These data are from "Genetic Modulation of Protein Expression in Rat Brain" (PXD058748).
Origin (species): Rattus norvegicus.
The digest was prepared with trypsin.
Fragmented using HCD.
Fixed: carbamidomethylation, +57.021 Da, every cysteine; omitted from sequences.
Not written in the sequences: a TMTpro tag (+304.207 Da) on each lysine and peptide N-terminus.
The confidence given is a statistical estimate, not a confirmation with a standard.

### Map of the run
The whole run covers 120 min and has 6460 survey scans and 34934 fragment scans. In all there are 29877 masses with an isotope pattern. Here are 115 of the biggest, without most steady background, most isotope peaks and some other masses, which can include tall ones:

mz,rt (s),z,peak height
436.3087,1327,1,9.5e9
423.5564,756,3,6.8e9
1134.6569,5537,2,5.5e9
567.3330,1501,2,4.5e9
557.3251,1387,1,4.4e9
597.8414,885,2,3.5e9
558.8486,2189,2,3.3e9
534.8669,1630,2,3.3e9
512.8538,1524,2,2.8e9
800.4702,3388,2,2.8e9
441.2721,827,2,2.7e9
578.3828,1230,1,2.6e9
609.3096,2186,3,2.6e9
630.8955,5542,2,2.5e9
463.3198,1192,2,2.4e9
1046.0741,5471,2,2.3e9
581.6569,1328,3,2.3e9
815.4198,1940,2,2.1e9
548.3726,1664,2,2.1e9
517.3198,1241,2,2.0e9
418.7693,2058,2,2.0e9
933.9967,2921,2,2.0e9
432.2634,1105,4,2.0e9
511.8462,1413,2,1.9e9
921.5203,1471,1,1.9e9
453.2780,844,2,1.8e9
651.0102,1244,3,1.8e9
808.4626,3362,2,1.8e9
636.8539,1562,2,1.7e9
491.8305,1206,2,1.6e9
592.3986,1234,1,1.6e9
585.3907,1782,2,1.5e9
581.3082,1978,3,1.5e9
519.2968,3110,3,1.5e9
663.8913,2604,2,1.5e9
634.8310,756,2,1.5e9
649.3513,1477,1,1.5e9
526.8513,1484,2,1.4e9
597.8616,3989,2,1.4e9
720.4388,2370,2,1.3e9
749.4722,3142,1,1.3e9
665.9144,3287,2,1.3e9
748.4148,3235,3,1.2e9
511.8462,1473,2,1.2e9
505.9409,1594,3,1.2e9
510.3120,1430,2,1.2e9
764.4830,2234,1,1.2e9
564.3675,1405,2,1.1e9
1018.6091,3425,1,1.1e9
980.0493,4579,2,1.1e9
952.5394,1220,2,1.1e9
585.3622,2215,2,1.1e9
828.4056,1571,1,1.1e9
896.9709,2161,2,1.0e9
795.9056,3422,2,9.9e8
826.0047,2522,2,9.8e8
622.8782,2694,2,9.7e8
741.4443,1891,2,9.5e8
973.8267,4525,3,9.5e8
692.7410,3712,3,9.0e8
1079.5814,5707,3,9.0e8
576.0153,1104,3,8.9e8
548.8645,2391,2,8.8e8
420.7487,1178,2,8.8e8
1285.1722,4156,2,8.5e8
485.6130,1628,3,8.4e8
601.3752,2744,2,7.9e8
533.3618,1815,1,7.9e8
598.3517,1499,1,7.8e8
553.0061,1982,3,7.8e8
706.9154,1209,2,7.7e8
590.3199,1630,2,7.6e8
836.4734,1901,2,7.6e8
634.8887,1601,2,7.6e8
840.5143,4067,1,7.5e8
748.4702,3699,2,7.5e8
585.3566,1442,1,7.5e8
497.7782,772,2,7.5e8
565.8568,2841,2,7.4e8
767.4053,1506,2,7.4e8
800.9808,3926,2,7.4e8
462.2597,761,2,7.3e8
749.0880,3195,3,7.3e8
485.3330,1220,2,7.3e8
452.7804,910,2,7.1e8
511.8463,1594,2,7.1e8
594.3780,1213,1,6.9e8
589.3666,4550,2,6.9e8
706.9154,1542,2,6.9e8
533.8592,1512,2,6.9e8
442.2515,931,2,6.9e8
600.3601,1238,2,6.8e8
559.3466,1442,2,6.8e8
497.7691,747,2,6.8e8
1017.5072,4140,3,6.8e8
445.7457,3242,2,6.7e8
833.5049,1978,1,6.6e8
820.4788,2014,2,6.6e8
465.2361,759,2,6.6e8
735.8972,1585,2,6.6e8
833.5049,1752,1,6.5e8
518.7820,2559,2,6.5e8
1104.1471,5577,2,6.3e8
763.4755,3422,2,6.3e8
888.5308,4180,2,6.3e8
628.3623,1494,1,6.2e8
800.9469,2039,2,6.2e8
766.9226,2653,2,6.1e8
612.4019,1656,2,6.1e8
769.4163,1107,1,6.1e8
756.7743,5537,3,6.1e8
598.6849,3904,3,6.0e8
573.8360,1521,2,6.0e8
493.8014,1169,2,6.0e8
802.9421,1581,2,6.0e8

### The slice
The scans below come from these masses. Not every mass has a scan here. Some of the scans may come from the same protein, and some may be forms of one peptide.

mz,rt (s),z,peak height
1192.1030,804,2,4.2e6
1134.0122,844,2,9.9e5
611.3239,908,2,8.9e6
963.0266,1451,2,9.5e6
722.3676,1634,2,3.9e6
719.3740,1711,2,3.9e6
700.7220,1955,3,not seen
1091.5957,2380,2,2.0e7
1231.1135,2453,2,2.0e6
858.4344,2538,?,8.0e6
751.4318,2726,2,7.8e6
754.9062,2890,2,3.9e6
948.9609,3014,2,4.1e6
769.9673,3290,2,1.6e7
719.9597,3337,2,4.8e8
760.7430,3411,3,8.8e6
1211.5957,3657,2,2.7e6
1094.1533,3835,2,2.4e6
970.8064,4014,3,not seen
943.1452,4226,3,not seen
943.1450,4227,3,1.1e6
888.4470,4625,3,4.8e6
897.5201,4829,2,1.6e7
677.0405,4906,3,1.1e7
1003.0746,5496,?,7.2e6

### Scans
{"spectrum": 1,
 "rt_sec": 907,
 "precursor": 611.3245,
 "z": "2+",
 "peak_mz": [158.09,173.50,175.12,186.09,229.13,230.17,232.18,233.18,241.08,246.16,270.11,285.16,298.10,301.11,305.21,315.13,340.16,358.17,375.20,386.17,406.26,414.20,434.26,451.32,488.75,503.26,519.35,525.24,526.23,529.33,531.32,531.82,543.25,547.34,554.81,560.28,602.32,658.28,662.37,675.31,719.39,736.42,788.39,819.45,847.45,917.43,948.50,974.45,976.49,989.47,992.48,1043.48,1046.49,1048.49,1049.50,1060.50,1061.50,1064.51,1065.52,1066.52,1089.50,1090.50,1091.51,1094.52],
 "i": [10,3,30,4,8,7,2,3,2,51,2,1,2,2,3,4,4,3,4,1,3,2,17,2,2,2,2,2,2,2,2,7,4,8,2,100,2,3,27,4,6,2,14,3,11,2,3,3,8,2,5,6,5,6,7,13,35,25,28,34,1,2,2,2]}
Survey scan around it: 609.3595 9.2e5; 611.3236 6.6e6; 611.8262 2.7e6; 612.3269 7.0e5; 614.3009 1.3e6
First choice: ELDGQEAR
ID confidence: firm
Lower-ranked matches: none in contention
Peak assignments:
y1-NH3 158.09
y1 175.12
int GQ 186.09
y2-NH3 229.13
y2 246.16
int DGQ 301.11
whole tag 305.21
int GQE 315.13
y3-NH3 358.17
y3 375.20
int GQEA 386.17
a1 406.26
int LDGQ 414.20
b1 434.26
y4 503.26
a2 519.35
b2-H2O 529.33
y5-NH3 543.25
b2 547.34
y5 560.28
precursor-H2O++ 602.32
y6-NH3 658.28
b3 662.37
y6 675.31
b4 719.39
y7 788.39
a5 819.45
b5 847.45
a6 948.50
b6 976.49

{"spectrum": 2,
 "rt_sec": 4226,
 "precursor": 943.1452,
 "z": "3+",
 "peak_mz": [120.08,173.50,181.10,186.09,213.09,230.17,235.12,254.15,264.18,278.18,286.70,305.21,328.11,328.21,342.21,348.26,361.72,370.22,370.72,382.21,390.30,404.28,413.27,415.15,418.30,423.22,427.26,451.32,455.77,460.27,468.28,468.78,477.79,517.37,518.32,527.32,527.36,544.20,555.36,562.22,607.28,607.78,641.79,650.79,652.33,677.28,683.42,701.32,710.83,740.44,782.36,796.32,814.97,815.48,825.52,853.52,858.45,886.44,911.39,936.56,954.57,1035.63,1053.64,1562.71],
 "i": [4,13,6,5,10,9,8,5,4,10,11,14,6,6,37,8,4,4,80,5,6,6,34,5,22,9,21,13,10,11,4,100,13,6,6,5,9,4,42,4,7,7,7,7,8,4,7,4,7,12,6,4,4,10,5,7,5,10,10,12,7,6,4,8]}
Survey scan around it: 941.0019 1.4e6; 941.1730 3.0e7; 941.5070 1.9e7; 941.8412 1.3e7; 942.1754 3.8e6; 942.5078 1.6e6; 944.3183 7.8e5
First choice: LHQGITVPDPPLDTQPHPDDSFP
ID confidence: good
Lower-ranked matches: none in contention
Peak assignments:
Imm-F 120.08
int QG 186.09
int PD 213.09
int PH 235.12
b2++ 278.18
whole tag 305.21
int PDD 328.11
b3++ 342.21
b4-H2O++ 361.72
b4++ 370.72
a1 390.30
int PDDS 415.15
b1 418.30
int DPPL 423.22
b5++ 427.26
b6-H2O++ 468.78
b6++ 477.79
b7-H2O++ 518.32
b7++ 527.32
a2 527.36
b2 555.36
y5-H2O 562.22
int PPLDTQ 652.33
y6 677.28
b3 683.42
b4 740.44
y7-H2O 796.32
a5 825.52
b5 853.52
y8 911.39
b6-H2O 936.56
b6 954.57
b7-H2O 1035.63
b7 1053.64
y14 1562.71

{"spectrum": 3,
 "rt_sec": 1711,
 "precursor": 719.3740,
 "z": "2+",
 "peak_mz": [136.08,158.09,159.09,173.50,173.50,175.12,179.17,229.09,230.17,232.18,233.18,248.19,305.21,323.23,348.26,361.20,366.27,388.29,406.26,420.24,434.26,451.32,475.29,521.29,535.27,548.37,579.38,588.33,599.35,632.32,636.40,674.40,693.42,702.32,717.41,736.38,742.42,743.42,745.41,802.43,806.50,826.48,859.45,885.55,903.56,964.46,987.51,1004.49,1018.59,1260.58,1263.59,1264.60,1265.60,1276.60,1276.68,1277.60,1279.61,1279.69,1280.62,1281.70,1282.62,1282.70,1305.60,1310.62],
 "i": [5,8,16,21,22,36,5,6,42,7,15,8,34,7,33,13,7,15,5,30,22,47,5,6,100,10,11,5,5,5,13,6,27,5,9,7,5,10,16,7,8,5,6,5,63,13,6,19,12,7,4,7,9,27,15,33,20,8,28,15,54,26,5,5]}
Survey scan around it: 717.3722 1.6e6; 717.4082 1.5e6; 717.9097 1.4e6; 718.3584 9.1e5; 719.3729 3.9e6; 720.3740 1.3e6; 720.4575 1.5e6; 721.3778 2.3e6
First choice: ESSQNNWLR
ID confidence: good
Lower-ranked matches: none in contention
Peak assignments:
y1-NH3 158.09
Imm-W 159.09
y1 175.12
whole tag 305.21
a1 406.26
b1 434.26
b2 521.29
y4 588.33
b4 736.38
b6 964.46
y8 1004.49

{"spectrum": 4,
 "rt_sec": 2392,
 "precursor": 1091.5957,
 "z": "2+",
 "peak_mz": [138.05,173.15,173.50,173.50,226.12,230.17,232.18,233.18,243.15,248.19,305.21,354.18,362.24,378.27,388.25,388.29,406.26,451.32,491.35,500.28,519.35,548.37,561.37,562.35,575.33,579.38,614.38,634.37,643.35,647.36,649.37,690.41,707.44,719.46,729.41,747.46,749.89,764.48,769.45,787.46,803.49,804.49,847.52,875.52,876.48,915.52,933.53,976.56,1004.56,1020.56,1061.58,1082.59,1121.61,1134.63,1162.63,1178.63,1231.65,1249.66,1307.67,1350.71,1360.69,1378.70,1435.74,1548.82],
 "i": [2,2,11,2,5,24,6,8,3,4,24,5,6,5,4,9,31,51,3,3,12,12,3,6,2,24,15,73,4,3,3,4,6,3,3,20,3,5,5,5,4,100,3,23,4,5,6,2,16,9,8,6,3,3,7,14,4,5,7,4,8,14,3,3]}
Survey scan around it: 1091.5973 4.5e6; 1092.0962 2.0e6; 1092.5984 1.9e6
First choice: TLDLQEGTSEPQQK
ID confidence: firm
Lower-ranked matches: none in contention
Peak assignments:
int PQ 226.12
whole tag 305.21
int PQQ 354.18
a1 378.27
b1 406.26
y1 451.32
a2 491.35
b2 519.35
y2-H2O 561.37
y2-NH3 562.35
y2 579.38
b3 634.37
y3-NH3 690.41
y3 707.44
a4 719.46
b4 747.46
y4-NH3 787.46
y4 804.49
a5 847.52
b5 875.52
y5-H2O 915.52
y5 933.53
a6 976.56
b6 1004.56
y6 1020.56
b7 1061.58
precursor-H2O++ 1082.59
y7 1121.61
a8 1134.63
b8 1162.63
y8 1178.63
b9-H2O 1231.65
b9 1249.66
y9 1307.67
a10 1350.71
b10-H2O 1360.69
b10 1378.70
y10 1435.74
y11 1548.82

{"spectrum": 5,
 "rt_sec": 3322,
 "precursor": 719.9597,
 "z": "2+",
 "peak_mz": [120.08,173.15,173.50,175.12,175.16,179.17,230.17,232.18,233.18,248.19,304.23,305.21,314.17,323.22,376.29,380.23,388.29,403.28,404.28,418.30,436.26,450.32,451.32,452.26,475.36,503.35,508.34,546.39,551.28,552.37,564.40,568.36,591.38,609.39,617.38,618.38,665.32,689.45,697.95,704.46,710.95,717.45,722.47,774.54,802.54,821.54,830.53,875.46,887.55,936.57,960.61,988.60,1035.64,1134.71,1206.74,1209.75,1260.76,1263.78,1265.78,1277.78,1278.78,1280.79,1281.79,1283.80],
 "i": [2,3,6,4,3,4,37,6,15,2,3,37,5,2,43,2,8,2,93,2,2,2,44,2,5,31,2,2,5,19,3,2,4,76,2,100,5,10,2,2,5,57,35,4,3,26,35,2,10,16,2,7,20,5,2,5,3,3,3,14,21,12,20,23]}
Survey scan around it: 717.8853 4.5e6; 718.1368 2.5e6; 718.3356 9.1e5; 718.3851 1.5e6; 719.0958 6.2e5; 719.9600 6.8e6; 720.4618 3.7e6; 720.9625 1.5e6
First choice: VVDVIGTK
ID confidence: firm
Lower-ranked matches: none in contention
Peak assignments:
whole tag 305.21
int VDV 314.17
a1 376.29
b1 404.28
y1 451.32
a2 475.36
b2 503.35
y2 552.37
y3-H2O 591.38
y3 609.39
b3 618.38
a4 689.45
y4-H2O 704.46
precursor-H2O++ 710.95
b4 717.45
y4 722.47
a5 802.54
y5 821.54
b5 830.53
b6 887.55
y6 936.57
a7 960.61
b7 988.60
y7 1035.64

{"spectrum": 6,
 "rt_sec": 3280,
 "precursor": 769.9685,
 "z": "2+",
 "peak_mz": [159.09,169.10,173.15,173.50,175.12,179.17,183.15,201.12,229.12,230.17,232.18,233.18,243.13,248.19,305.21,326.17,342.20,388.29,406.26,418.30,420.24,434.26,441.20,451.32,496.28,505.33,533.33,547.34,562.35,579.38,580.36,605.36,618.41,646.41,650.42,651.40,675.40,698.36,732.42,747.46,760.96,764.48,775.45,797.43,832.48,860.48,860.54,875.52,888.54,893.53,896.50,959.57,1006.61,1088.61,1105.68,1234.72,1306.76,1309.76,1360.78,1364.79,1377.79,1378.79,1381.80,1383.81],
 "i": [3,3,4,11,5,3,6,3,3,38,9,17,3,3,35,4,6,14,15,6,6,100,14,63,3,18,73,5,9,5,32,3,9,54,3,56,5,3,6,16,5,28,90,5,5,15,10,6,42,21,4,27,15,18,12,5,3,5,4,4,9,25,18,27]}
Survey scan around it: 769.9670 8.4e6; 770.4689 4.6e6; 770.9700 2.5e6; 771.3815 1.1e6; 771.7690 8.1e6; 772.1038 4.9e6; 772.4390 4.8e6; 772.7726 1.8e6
First choice: EVIEIAEK
ID confidence: firm
Lower-ranked matches: none in contention
Peak assignments:
int IE 243.13
whole tag 305.21
int VIE 342.20
a1 406.26
b1 434.26
y1 451.32
a2 505.33
b2 533.33
y2-H2O 562.35
y2 580.36
a3 618.41
b3 646.41
y3 651.40
y4-NH3 747.46
precursor-H2O++ 760.96
y4 764.48
b4 775.45
a5 860.54
y5-H2O 875.52
b5 888.54
y5 893.53
b6 959.57
y6 1006.61
b7 1088.61
y7 1105.68
Probably co-isolated: LEQGQPIDDLM[Oxidation]PAQK [z=3] - b2 547.34, y2 579.38, y3 650.42, b3 675.40, b4 732.42, b5 860.48

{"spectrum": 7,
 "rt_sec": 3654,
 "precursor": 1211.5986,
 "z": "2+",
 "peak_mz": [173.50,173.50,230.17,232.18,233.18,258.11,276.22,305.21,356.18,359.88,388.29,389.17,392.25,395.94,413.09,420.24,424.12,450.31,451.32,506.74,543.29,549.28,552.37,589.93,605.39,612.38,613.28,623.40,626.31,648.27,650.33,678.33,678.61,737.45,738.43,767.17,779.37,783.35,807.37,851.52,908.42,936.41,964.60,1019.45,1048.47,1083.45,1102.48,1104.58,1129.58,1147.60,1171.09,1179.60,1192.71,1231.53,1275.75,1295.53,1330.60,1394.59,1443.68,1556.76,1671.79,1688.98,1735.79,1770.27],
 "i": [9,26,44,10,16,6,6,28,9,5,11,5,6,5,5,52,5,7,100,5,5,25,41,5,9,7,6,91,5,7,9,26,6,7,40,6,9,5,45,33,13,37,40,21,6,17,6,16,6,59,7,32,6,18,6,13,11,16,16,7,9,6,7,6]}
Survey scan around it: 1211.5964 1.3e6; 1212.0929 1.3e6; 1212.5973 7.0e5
First choice: DEEEEM[Oxidation]M[Oxidation]EVLLDATK
ID confidence: firm
Lower-ranked matches: none in contention
Peak assignments:
whole tag 305.21
a1 392.25
b1 420.24
int EM[Oxidation]M[Oxidation] 424.12
y1 451.32
b2 549.28
y2 552.37
y3-H2O 605.39
y3 623.40
a3 650.33
b3 678.33
y4 738.43
a4 779.37
b4 807.37
y5 851.52
a5 908.42
b5 936.41
y6 964.60
b6-CH4SO 1019.45
b6 1083.45
precursor-CH4SO++ 1179.60
y8 1192.71
y9-CH4SO 1275.75
b8-CH4SO 1295.53
b9-CH4SO 1394.59
b12-CH4SO 1735.79

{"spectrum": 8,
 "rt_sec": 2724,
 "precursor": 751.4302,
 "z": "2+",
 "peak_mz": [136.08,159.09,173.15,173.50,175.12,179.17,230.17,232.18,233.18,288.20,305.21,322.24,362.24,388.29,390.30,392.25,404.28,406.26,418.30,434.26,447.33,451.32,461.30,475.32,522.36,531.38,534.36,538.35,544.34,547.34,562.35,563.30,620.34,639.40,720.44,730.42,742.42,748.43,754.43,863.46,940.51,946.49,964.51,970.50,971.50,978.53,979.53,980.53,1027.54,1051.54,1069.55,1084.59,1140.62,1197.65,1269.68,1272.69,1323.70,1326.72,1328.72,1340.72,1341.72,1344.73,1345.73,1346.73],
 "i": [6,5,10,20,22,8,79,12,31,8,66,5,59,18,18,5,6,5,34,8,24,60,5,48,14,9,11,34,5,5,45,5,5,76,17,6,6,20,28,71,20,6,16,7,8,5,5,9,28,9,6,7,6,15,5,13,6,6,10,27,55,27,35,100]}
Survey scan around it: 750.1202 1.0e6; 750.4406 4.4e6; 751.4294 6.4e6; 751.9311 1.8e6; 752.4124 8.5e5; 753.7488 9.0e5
First choice: GLCLESSK
ID confidence: fair
Lower-ranked matches: none in contention
Peak assignments:
whole tag 305.21
b1 362.24
y5++ 434.26
a2 447.33
y1 451.32
b2 475.32
y2 538.35
a4 720.44
b4-H2O 730.42
precursor-H2O++ 742.42
b4 748.43
y4 754.43
b6-H2O 946.49
b6 964.51
y6 1027.54
b7 1051.54
y7 1140.62

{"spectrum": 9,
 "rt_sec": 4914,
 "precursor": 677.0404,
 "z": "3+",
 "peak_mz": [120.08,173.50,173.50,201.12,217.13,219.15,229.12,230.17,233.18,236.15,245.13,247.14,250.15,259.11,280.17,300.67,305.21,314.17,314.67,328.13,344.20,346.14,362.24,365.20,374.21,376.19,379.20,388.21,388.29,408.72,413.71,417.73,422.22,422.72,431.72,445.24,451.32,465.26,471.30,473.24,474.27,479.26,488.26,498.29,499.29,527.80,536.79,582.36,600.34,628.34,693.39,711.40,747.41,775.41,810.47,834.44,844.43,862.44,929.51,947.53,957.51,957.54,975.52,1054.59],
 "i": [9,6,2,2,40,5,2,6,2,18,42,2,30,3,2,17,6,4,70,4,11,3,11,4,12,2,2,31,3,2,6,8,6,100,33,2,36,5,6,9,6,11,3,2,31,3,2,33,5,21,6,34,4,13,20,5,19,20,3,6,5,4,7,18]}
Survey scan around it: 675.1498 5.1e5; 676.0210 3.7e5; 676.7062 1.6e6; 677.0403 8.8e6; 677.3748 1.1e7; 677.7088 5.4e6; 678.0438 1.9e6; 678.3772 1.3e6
First choice: GHEFSIPFVEMK
ID confidence: firm
Lower-ranked matches: none in contention
Peak assignments:
Imm-F 120.08
int SI 201.12
int PF-CO 217.13
int FV-CO 219.15
int VE 229.12
int PF 245.13
int FV 247.14
b2++ 250.15
whole tag 305.21
b3++ 314.67
int PFV 344.20
b1 362.24
int FVE 376.19
b4-H2O++ 379.20
b4++ 388.21
b5-H2O++ 422.72
b5++ 431.72
int FSIP 445.24
y1 451.32
a2 471.30
int PFVE 473.24
b6-H2O++ 479.26
b6++ 488.26
b2 499.29
y6++ 527.80
b7++ 536.79
y2 582.36
a3 600.34
b3 628.34
y3-H2O 693.39
y3 711.40
a4 747.41
b4 775.41
y4 810.47
y11++ 834.44
b5-H2O 844.43
b5 862.44
a6 947.53
b6-H2O 957.51
y5 957.54
b6 975.52
y6 1054.59

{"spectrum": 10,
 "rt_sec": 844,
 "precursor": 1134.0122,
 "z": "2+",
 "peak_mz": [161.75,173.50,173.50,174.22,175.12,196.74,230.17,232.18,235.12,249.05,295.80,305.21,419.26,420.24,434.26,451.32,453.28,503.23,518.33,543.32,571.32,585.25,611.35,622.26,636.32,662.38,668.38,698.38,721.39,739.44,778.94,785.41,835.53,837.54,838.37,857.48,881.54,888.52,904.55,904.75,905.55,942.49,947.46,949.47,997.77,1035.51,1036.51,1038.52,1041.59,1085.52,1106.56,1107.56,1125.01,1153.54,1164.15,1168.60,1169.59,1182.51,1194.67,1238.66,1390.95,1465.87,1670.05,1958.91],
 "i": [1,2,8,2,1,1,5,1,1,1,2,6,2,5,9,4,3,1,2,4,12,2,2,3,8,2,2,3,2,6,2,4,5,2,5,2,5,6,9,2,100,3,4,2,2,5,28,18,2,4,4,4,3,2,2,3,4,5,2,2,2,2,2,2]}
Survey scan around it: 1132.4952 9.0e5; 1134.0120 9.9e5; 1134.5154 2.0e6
First choice: DTDSDTQDANDSSCK
ID confidence: good
Lower-ranked matches: none in contention
Peak assignments:
whole tag 305.21
b1 420.24
y1 451.32
y2 611.35
b3 636.32
y3 698.38
y4 785.41
b5 838.37
y7 1085.52
precursor-H2O++ 1125.01
b8 1182.51

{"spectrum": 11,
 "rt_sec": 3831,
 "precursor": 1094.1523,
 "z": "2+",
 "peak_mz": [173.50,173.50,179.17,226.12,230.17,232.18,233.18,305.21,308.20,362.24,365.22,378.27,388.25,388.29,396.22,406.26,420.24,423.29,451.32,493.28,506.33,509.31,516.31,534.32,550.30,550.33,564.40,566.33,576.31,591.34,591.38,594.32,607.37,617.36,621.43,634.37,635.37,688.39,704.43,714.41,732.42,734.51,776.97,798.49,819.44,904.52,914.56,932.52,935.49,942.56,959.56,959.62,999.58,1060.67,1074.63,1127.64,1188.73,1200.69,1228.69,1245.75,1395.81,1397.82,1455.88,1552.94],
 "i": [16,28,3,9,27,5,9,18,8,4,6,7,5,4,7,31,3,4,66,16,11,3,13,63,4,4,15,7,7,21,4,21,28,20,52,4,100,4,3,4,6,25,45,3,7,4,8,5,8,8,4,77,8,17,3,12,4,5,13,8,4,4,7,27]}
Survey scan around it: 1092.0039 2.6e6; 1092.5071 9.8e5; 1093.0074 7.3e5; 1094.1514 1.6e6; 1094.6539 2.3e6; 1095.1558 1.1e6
First choice: TQTPPLGQTPQLGLK
ID confidence: firm
Lower-ranked matches: none in contention
Peak assignments:
int PQ 226.12
whole tag 305.21
int PPL 308.20
int PPLG 365.22
a1 378.27
int PLGQ 396.22
b1 406.26
y1 451.32
int PPLGQ 493.28
a2 506.33
int PQLGL 509.31
b2-H2O 516.31
b2 534.32
y2 564.40
int PPLGQT 594.32
a3 607.37
b3-H2O 617.36
y3 621.43
b3 635.37
a4 704.43
b4-H2O 714.41
b4 732.42
y4 734.51
y12++ 776.97
a6 914.56
b6 942.56
y6 959.62
b7 999.58
y7 1060.67
b8 1127.64
y8 1188.73
a9 1200.69
b9 1228.69
y9 1245.75
y11 1455.88
y12 1552.94

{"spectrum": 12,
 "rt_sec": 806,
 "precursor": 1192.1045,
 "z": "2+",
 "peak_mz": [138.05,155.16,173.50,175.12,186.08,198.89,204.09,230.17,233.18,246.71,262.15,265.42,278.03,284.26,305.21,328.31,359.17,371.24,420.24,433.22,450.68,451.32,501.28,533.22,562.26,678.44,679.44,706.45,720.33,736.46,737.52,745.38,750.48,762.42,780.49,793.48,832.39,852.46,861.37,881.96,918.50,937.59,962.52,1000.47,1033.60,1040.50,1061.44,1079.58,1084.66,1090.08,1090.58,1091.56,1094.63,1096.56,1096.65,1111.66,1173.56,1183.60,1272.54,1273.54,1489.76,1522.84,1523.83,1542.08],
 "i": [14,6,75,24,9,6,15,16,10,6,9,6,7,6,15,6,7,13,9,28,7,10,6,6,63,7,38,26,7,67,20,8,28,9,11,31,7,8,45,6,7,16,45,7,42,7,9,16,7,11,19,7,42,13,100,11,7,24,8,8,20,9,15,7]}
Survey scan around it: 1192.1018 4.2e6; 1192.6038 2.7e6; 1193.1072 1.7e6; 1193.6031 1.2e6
First choice: KAESSPNAEPSDEGNSR
ID confidence: firm
Lower-ranked matches: none in contention
Peak assignments:
y1 175.12
y2 262.15
whole tag 305.21
y3-NH3 359.17
y4 433.22
y5 562.26
b1 737.52
y8 861.37
b3 937.59
y10 1061.44
b5-NH3 1094.63
b5 1111.66
precursor-NH3++ 1183.60
y12 1272.54
y12 M+1 1273.54
b9 1522.84

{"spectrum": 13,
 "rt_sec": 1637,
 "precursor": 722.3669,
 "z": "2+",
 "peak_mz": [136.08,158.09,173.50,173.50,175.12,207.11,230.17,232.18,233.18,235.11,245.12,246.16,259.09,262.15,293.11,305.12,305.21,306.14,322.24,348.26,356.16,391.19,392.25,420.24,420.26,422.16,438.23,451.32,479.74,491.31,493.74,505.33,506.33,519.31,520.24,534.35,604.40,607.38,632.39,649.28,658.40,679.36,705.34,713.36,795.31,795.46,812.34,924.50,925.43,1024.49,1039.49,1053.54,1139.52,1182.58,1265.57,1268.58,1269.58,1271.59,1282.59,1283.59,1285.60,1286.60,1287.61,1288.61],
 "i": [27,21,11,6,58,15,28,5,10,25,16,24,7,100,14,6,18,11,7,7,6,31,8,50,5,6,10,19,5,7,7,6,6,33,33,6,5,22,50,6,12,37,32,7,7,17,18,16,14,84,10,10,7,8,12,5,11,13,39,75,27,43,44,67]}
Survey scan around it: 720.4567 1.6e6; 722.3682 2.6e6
First choice: DVIYEEESR
ID confidence: firm
Lower-ranked matches: none in contention
Peak assignments:
Imm-Y 136.08
y1-NH3 158.09
y1 175.12
y2-NH3 245.12
int EE 259.09
y2 262.15
int YE 293.11
whole tag 305.21
y3 391.19
a1 392.25
b1 420.24
int YEE 422.16
a2 491.31
b2 519.31
y4 520.24
a3 604.40
b3 632.39
y5 649.28
precursor-H2O++ 713.36
y6-NH3 795.31
b4 795.46
y6 812.34
b5 924.50
y7 925.43
y8 1024.49
b6 1053.54
b7 1182.58

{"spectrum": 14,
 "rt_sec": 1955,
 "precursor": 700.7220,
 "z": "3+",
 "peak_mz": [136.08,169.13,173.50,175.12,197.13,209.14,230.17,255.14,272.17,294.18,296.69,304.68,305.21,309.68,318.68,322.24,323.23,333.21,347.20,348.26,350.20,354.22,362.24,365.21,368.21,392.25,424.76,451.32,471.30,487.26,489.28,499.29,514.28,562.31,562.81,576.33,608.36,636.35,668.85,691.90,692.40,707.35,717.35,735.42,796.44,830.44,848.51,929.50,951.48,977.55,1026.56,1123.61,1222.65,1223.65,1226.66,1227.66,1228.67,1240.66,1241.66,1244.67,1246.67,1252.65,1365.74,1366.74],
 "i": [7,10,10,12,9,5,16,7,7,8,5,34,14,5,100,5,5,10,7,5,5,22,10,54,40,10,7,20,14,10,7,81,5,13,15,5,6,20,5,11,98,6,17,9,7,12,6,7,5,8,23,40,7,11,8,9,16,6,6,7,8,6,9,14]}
First choice: GHHVLEPPVITEQSPR
ID confidence: firm
Lower-ranked matches: none in contention
Peak assignments:
int PV-CO 169.13
y1 175.12
int PV 197.13
y2-NH3 255.14
y2 272.17
int PPV 294.18
whole tag 305.21
b3-H2O++ 309.68
b3++ 318.68
b1 362.24
b4++ 368.21
b5++ 424.76
a2 471.30
y4 487.26
b6++ 489.28
b2 499.29
y10++ 562.31
y10++ M+1 562.81
a3 608.36
b3 636.35
y6 717.35
b4 735.42
y7 830.44
b5 848.51
y8 929.50
b6 977.55
y9 1026.56
y10 1123.61
y11 1252.65
y12 1365.74
y12 M+1 1366.74

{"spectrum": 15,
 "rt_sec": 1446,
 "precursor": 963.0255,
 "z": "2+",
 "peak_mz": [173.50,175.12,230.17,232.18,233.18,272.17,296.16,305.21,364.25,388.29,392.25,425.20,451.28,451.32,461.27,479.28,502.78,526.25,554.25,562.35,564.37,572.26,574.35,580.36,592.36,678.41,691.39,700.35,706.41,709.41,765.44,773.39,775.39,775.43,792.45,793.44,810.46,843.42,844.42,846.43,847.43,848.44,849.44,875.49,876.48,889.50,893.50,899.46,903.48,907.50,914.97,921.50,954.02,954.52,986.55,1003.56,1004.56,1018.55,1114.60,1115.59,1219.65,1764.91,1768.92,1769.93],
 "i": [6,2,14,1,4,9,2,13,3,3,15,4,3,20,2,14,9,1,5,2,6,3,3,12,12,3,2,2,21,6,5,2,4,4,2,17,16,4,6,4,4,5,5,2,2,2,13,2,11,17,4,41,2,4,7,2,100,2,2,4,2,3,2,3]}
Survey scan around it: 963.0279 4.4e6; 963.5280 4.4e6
First choice: SSLNSQPPTEEK
ID confidence: firm
Lower-ranked matches: none in contention
Peak assignments:
int PPT 296.16
whole tag 305.21
a1 364.25
b1 392.25
int PPTE 425.20
a2 451.28
y1 451.32
b2-H2O 461.27
b2 479.28
y6++ 502.78
int PPTEE 554.25
y2-H2O 562.35
a3 564.37
b3-H2O 574.35
y2 580.36
b3 592.36
a4 678.41
y3-H2O 691.39
b4 706.41
y3 709.41
a5 765.44
b5-H2O 775.43
y4-H2O 792.45
b5 793.44
y5-H2O 889.50
a6 893.50
b6-H2O 903.48
y5 907.50
b6 921.50
precursor-H2O++ 954.02
precursor-NH3++ 954.52
y6-H2O 986.55
y6 1004.56
b7 1018.55
y7-H2O 1114.60
b8 1115.59
y8 1219.65

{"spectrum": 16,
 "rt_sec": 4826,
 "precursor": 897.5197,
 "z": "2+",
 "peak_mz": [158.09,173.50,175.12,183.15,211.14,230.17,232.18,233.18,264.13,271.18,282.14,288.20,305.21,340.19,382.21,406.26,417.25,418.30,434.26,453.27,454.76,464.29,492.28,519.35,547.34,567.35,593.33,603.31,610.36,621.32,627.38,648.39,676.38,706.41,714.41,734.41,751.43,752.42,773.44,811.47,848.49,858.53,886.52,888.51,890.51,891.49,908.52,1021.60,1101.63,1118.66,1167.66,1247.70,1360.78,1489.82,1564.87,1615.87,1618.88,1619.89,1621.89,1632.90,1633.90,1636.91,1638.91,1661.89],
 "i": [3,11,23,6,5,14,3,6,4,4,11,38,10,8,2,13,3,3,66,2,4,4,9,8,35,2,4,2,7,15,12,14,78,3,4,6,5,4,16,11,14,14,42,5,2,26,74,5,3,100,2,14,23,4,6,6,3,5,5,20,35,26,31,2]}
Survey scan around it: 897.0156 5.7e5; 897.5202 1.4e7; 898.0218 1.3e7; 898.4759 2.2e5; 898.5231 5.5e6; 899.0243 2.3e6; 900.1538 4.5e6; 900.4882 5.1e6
First choice: ELEPLPPSPLELR
ID confidence: firm
Lower-ranked matches: none in contention
Peak assignments:
y1-NH3 158.09
y1 175.12
int PL-CO 183.15
int PL 211.14
int PPS-H2O 264.13
y2-NH3 271.18
int PPS 282.14
y2 288.20
whole tag 305.21
int LEP 340.19
a1 406.26
y3 417.25
b1 434.26
int LEPL 453.27
y8++ 454.76
int PLPPS 492.28
a2 519.35
b2 547.34
y5-NH3 610.36
int PPSPLE 621.32
y5 627.38
a3 648.39
b3 676.38
y6 714.41
b4 773.44
y7 811.47
a5 858.53
b5 886.52
precursor-H2O++ 888.51
y8-H2O 890.51
y8-NH3 891.49
y8 908.52
y9 1021.60
y10-NH3 1101.63
y10 1118.66
b8 1167.66
y11 1247.70
y12 1360.78

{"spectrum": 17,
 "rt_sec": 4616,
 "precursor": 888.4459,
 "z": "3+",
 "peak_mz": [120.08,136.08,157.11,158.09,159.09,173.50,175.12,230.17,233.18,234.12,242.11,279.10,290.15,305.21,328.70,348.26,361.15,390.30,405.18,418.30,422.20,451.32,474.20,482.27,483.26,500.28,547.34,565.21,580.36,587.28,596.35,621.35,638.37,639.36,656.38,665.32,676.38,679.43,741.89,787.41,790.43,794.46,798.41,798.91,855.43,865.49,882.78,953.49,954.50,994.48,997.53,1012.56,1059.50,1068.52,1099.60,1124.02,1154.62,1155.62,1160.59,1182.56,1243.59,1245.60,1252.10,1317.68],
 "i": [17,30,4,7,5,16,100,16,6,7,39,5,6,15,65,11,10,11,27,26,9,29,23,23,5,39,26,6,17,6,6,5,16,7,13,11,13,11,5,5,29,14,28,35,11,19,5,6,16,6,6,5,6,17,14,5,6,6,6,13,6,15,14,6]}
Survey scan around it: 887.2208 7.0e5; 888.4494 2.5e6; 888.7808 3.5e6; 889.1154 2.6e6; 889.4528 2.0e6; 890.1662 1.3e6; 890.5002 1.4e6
First choice: LEENYDNFYTVVTDRPLDR
ID confidence: firm
Lower-ranked matches: none in contention
Peak assignments:
Imm-F 120.08
Imm-Y 136.08
y1-H2O 157.11
y1-NH3 158.09
y1 175.12
int YD 279.10
y2 290.15
whole tag 305.21
y5++ 328.70
a1 390.30
b1 418.30
y4-H2O 482.27
y4-NH3 483.26
y4 500.28
b2 547.34
y5-H2O 638.37
y5-NH3 639.36
y5 656.38
b3 676.38
b4 790.43
y13++ 798.41
y13++ M+1 798.91
y7-NH3 855.43
precursor-NH3+++ 882.78
b5 953.49
y8-NH3 954.50
y16++ 994.48
b6 1068.52
y10-NH3 1154.62
y10-NH3 M+1 1155.62
b7 1182.56
y11-NH3 1317.68

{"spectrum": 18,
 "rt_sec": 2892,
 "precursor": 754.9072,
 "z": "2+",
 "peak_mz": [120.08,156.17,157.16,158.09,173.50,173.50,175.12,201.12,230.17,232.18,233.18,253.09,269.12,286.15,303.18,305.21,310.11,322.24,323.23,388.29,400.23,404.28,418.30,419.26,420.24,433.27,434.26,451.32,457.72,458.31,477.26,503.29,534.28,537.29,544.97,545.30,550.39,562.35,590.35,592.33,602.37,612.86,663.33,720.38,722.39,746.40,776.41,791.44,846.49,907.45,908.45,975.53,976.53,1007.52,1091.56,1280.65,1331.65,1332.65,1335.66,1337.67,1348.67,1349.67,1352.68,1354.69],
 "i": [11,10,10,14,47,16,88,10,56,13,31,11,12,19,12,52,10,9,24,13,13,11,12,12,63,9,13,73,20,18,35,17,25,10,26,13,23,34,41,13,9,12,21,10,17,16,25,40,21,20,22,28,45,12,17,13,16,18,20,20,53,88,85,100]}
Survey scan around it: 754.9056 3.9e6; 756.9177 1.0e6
First choice: NDELMVSLQR
ID confidence: firm
Lower-ranked matches: none in contention
Peak assignments:
y1-NH3 158.09
y1 175.12
y2-NH3 286.15
y2 303.18
whole tag 305.21
b1 419.26
y4 503.29
b2 534.28
y5 602.37
b3 663.33
b4 776.41
y7 846.49
b5 907.45
b5 M+1 908.45
y8 975.53

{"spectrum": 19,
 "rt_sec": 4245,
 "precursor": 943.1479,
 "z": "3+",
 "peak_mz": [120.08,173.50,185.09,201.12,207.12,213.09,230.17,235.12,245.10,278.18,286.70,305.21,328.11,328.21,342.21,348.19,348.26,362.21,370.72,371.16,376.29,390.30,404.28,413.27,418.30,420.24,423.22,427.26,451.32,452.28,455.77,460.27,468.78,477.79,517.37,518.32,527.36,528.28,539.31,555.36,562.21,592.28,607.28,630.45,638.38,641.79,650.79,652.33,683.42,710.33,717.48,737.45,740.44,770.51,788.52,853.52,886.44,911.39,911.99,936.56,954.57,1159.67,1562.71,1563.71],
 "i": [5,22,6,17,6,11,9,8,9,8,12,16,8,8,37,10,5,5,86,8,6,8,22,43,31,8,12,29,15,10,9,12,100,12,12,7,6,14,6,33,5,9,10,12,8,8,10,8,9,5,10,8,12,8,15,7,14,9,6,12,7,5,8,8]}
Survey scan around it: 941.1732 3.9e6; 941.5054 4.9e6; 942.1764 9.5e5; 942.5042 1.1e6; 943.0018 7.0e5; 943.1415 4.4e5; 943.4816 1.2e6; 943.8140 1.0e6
Same precursor as scan 2 and at about the same time. Recurring here: scan 2's b4, b4++, b5, b5++, b6, b6++, y8 and y14.
First choice: LHQGITVPDPPLDTQPHPDDSFP
ID confidence: good
Lower-ranked matches: none in contention
Peak assignments:
Imm-F 120.08
int PD-CO 185.09
int TV 201.12
int PH-CO 207.12
int PD 213.09
int PH 235.12
b2++ 278.18
whole tag 305.21
int PDD 328.11
b3++ 342.21
b4-NH3++ 362.21
b4++ 370.72
a1 390.30
b1 418.30
int DPPL 423.22
b5++ 427.26
b6-H2O++ 468.78
b6++ 477.79
b7-H2O++ 518.32
a2 527.36
b2 555.36
y5-H2O 562.21
int PPLDTQ 652.33
b3 683.42
b4 740.44
b5 853.52
y8 911.39
b6-H2O 936.56
b6 954.57
y14 1562.71
y14 M+1 1563.71

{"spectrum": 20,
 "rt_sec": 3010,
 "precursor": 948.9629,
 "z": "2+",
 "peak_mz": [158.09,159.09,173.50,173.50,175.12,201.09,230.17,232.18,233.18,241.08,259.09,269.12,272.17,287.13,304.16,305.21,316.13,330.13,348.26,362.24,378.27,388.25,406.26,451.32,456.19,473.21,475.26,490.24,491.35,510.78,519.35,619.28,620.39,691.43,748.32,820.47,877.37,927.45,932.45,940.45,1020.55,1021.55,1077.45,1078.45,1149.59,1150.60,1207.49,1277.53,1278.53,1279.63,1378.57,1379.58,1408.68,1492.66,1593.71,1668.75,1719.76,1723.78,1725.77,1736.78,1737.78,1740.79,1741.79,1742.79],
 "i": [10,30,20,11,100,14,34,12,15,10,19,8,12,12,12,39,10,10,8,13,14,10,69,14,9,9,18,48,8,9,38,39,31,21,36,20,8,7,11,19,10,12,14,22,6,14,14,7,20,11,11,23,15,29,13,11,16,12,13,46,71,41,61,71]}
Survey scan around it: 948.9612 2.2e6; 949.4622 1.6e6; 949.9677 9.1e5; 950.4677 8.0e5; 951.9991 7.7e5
First choice: TLTAEEAEEEWER
ID confidence: firm
Lower-ranked matches: none in contention
Peak assignments:
y1-NH3 158.09
Imm-W 159.09
y1 175.12
int AE 201.09
int EE-H2O 241.08
int EE 259.09
y2-NH3 287.13
y2 304.16
whole tag 305.21
int EW 316.13
int AEE 330.13
a1 378.27
b1 406.26
y3-NH3 473.21
y3 490.24
a2 491.35
b2 519.35
y4 619.28
b3 620.39
b4 691.43
y5 748.32
b5 820.47
y6 877.37
precursor-NH3++ 940.45
b7 1020.55
b7 M+1 1021.55
y8 1077.45
b8 1149.59
y10 1277.53
y11 1378.57

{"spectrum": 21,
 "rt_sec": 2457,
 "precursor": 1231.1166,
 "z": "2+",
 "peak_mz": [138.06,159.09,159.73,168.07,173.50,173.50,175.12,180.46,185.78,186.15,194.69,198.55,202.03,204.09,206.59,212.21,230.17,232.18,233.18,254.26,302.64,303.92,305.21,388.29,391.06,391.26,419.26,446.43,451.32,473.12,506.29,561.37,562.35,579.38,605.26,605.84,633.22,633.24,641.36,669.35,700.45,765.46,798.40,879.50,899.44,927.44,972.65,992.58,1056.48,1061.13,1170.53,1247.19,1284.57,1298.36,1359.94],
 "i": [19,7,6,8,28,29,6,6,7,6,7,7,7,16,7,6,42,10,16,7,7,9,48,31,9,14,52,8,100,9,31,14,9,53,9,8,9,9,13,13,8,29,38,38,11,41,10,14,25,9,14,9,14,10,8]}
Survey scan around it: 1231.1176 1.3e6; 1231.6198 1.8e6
First choice: NSYEEENNGQINWQK
ID confidence: firm
Lower-ranked matches: none in contention
Peak assignments:
Imm-W 159.09
whole tag 305.21
a1 391.26
b1 419.26
y1 451.32
b2 506.29
y2-H2O 561.37
y2-NH3 562.35
y2 579.38
a3 641.36
b3 669.35
y3 765.46
b4 798.40
y4 879.50
a5 899.44
b5 927.44
y5 992.58
b6 1056.48
b7 1170.53
b8 1284.57

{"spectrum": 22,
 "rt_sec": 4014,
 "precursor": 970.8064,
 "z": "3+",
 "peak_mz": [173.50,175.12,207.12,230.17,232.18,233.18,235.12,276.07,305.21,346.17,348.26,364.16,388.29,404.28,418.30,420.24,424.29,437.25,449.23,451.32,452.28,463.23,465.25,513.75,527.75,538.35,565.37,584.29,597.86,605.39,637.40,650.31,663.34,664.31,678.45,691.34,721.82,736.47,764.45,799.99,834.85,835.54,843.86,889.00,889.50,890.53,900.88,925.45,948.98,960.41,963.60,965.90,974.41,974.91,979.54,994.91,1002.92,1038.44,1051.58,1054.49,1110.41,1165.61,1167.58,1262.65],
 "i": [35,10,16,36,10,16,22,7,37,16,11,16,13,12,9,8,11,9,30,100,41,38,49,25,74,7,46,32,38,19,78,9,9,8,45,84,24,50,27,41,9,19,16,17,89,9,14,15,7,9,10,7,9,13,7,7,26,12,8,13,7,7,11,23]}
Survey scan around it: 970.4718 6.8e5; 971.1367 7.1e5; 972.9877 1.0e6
First choice: CPEPHEICDEDNFGAVVWK
ID confidence: firm
Lower-ranked matches: none in contention
Peak assignments:
int PH-CO 207.12
int PH 235.12
int CD 276.07
whole tag 305.21
int EPH 364.16
a1 437.25
y1 451.32
b5++ 463.23
b1 465.25
b6++ 527.75
b7++ 584.29
y2 637.40
a3 663.34
b8++ 664.31
b3 691.34
b9++ 721.82
y3 736.47
b11-H2O++ 834.85
y4 835.54
b11++ 843.86
b12++ 900.88
b5 925.45
y6 963.60
b13-NH3++ 965.90
b13++ 974.41
b13++ M+1 974.91
b14++ 1002.92
b15++ 1038.44
b6 1054.49
b7 1167.58

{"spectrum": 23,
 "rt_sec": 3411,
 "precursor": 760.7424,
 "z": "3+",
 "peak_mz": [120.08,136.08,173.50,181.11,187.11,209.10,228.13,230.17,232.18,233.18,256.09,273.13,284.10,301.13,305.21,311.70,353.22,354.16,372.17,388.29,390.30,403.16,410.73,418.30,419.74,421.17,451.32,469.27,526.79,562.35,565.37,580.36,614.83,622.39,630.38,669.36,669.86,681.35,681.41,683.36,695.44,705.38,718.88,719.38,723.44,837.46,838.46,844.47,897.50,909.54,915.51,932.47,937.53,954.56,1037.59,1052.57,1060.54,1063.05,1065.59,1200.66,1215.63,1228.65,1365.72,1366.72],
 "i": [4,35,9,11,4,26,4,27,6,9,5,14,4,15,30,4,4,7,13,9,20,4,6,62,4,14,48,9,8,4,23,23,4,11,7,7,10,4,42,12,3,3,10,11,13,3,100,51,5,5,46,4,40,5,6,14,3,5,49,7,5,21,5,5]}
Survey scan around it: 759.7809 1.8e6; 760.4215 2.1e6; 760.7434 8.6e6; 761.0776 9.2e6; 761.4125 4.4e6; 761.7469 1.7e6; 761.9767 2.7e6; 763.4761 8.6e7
First choice: IFGTDVQYHAYTEK
ID confidence: firm
Lower-ranked matches: none in contention
Peak assignments:
Imm-F 120.08
Imm-Y 136.08
int HA-CO 181.11
int HA 209.10
int VQ 228.13
int YH-CO 273.13
int YH 301.13
whole tag 305.21
int YHA 372.17
a1 390.30
b1 418.30
int FGTD 421.17
y1 451.32
y6++ 526.79
y2-H2O 562.35
b2 565.37
y2 580.36
b3 622.39
y3 681.41
b9++ 683.36
a4 695.44
b10++ 718.88
b10++ M+1 719.38
b4 723.44
b5 838.46
y4 844.47
y5-H2O 897.50
a6 909.54
y5 915.51
b6 937.53
a7 1037.59
y6 1052.57
b7 1065.59
a8 1200.66
y7 1215.63
b8 1228.65
b9 1365.72
b9 M+1 1366.72

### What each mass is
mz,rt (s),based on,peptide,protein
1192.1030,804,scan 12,KAESSPNAEPSDEGNSR,Sparcl1
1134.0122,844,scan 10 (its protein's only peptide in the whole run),DTDSDTQDANDSSCK,Dlgap4 (rests on one peptide)
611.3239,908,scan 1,ELDGQEAR,Mycbp2
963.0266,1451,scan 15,SSLNSQPPTEEK,Mycbp2
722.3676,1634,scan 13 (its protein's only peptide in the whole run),DVIYEEESR,Satb2 (rests on one peptide)
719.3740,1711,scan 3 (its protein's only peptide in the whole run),ESSQNNWLR,Ephb3 (rests on one peptide)
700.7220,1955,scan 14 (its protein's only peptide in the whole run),GHHVLEPPVITEQSPR,L1cam (rests on one peptide)
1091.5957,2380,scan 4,TLDLQEGTSEPQQK,Sparcl1
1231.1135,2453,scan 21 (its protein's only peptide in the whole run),NSYEEENNGQINWQK,Exd2 (rests on one peptide)
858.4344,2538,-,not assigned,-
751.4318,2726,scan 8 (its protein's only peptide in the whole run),GLCLESSK (uncertain),"Map4, if the peptide is right (rests on one peptide)"
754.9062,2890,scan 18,NDELMVSLQR,Jakmip2
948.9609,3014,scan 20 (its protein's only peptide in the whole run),TLTAEEAEEEWER,Gtf2f1 (rests on one peptide)
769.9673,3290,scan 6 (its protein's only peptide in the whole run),EVIEIAEK,Phyh (rests on one peptide)
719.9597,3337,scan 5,VVDVIGTK,Prkar2b
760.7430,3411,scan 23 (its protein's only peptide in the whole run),IFGTDVQYHAYTEK,Msmo1 (rests on one peptide)
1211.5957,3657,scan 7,DEEEEM[Oxidation]M[Oxidation]EVLLDATK,Tnr
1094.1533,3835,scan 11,TQTPPLGQTPQLGLK,Eif4g2
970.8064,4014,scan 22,CPEPHEICDEDNFGAVVWK,Adgrb1
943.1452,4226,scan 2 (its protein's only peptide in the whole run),LHQGITVPDPPLDTQPHPDDSFP,Gramd1a (rests on one peptide)
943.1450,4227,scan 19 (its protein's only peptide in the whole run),LHQGITVPDPPLDTQPHPDDSFP,Gramd1a (rests on one peptide)
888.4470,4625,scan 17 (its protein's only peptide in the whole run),LEENYDNFYTVVTDRPLDR,Pcdh17 (rests on one peptide)
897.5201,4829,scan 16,ELEPLPPSPLELR,Adgrb1
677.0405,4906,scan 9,GHEFSIPFVEMK,Tnr
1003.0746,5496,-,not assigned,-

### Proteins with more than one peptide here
- Scans 1 and 15: 2 peptides of RCR-type E3 ubiquitin transferase (Mycbp2, A0A8I6A2N3). These scans cover residues 933-940 and 3261-3272 of its 4865 residues.
- Scans 4 and 12: 2 peptides of SPARC-like protein 1 (Sparcl1, P24054). These scans cover residues 107-120 and 380-396 of its 634 residues.
- Scans 7 and 9: 2 peptides of Tenascin-R (Tnr, Q05546). These scans cover residues 811-825 and 1326-1337 of its 1356 residues.
- Scans 16 and 22: 2 peptides of Adhesion G protein-coupled receptor B1 (Adgrb1, C0HL12). These scans cover residues 570-588 and 1540-1552 of its 1577 residues.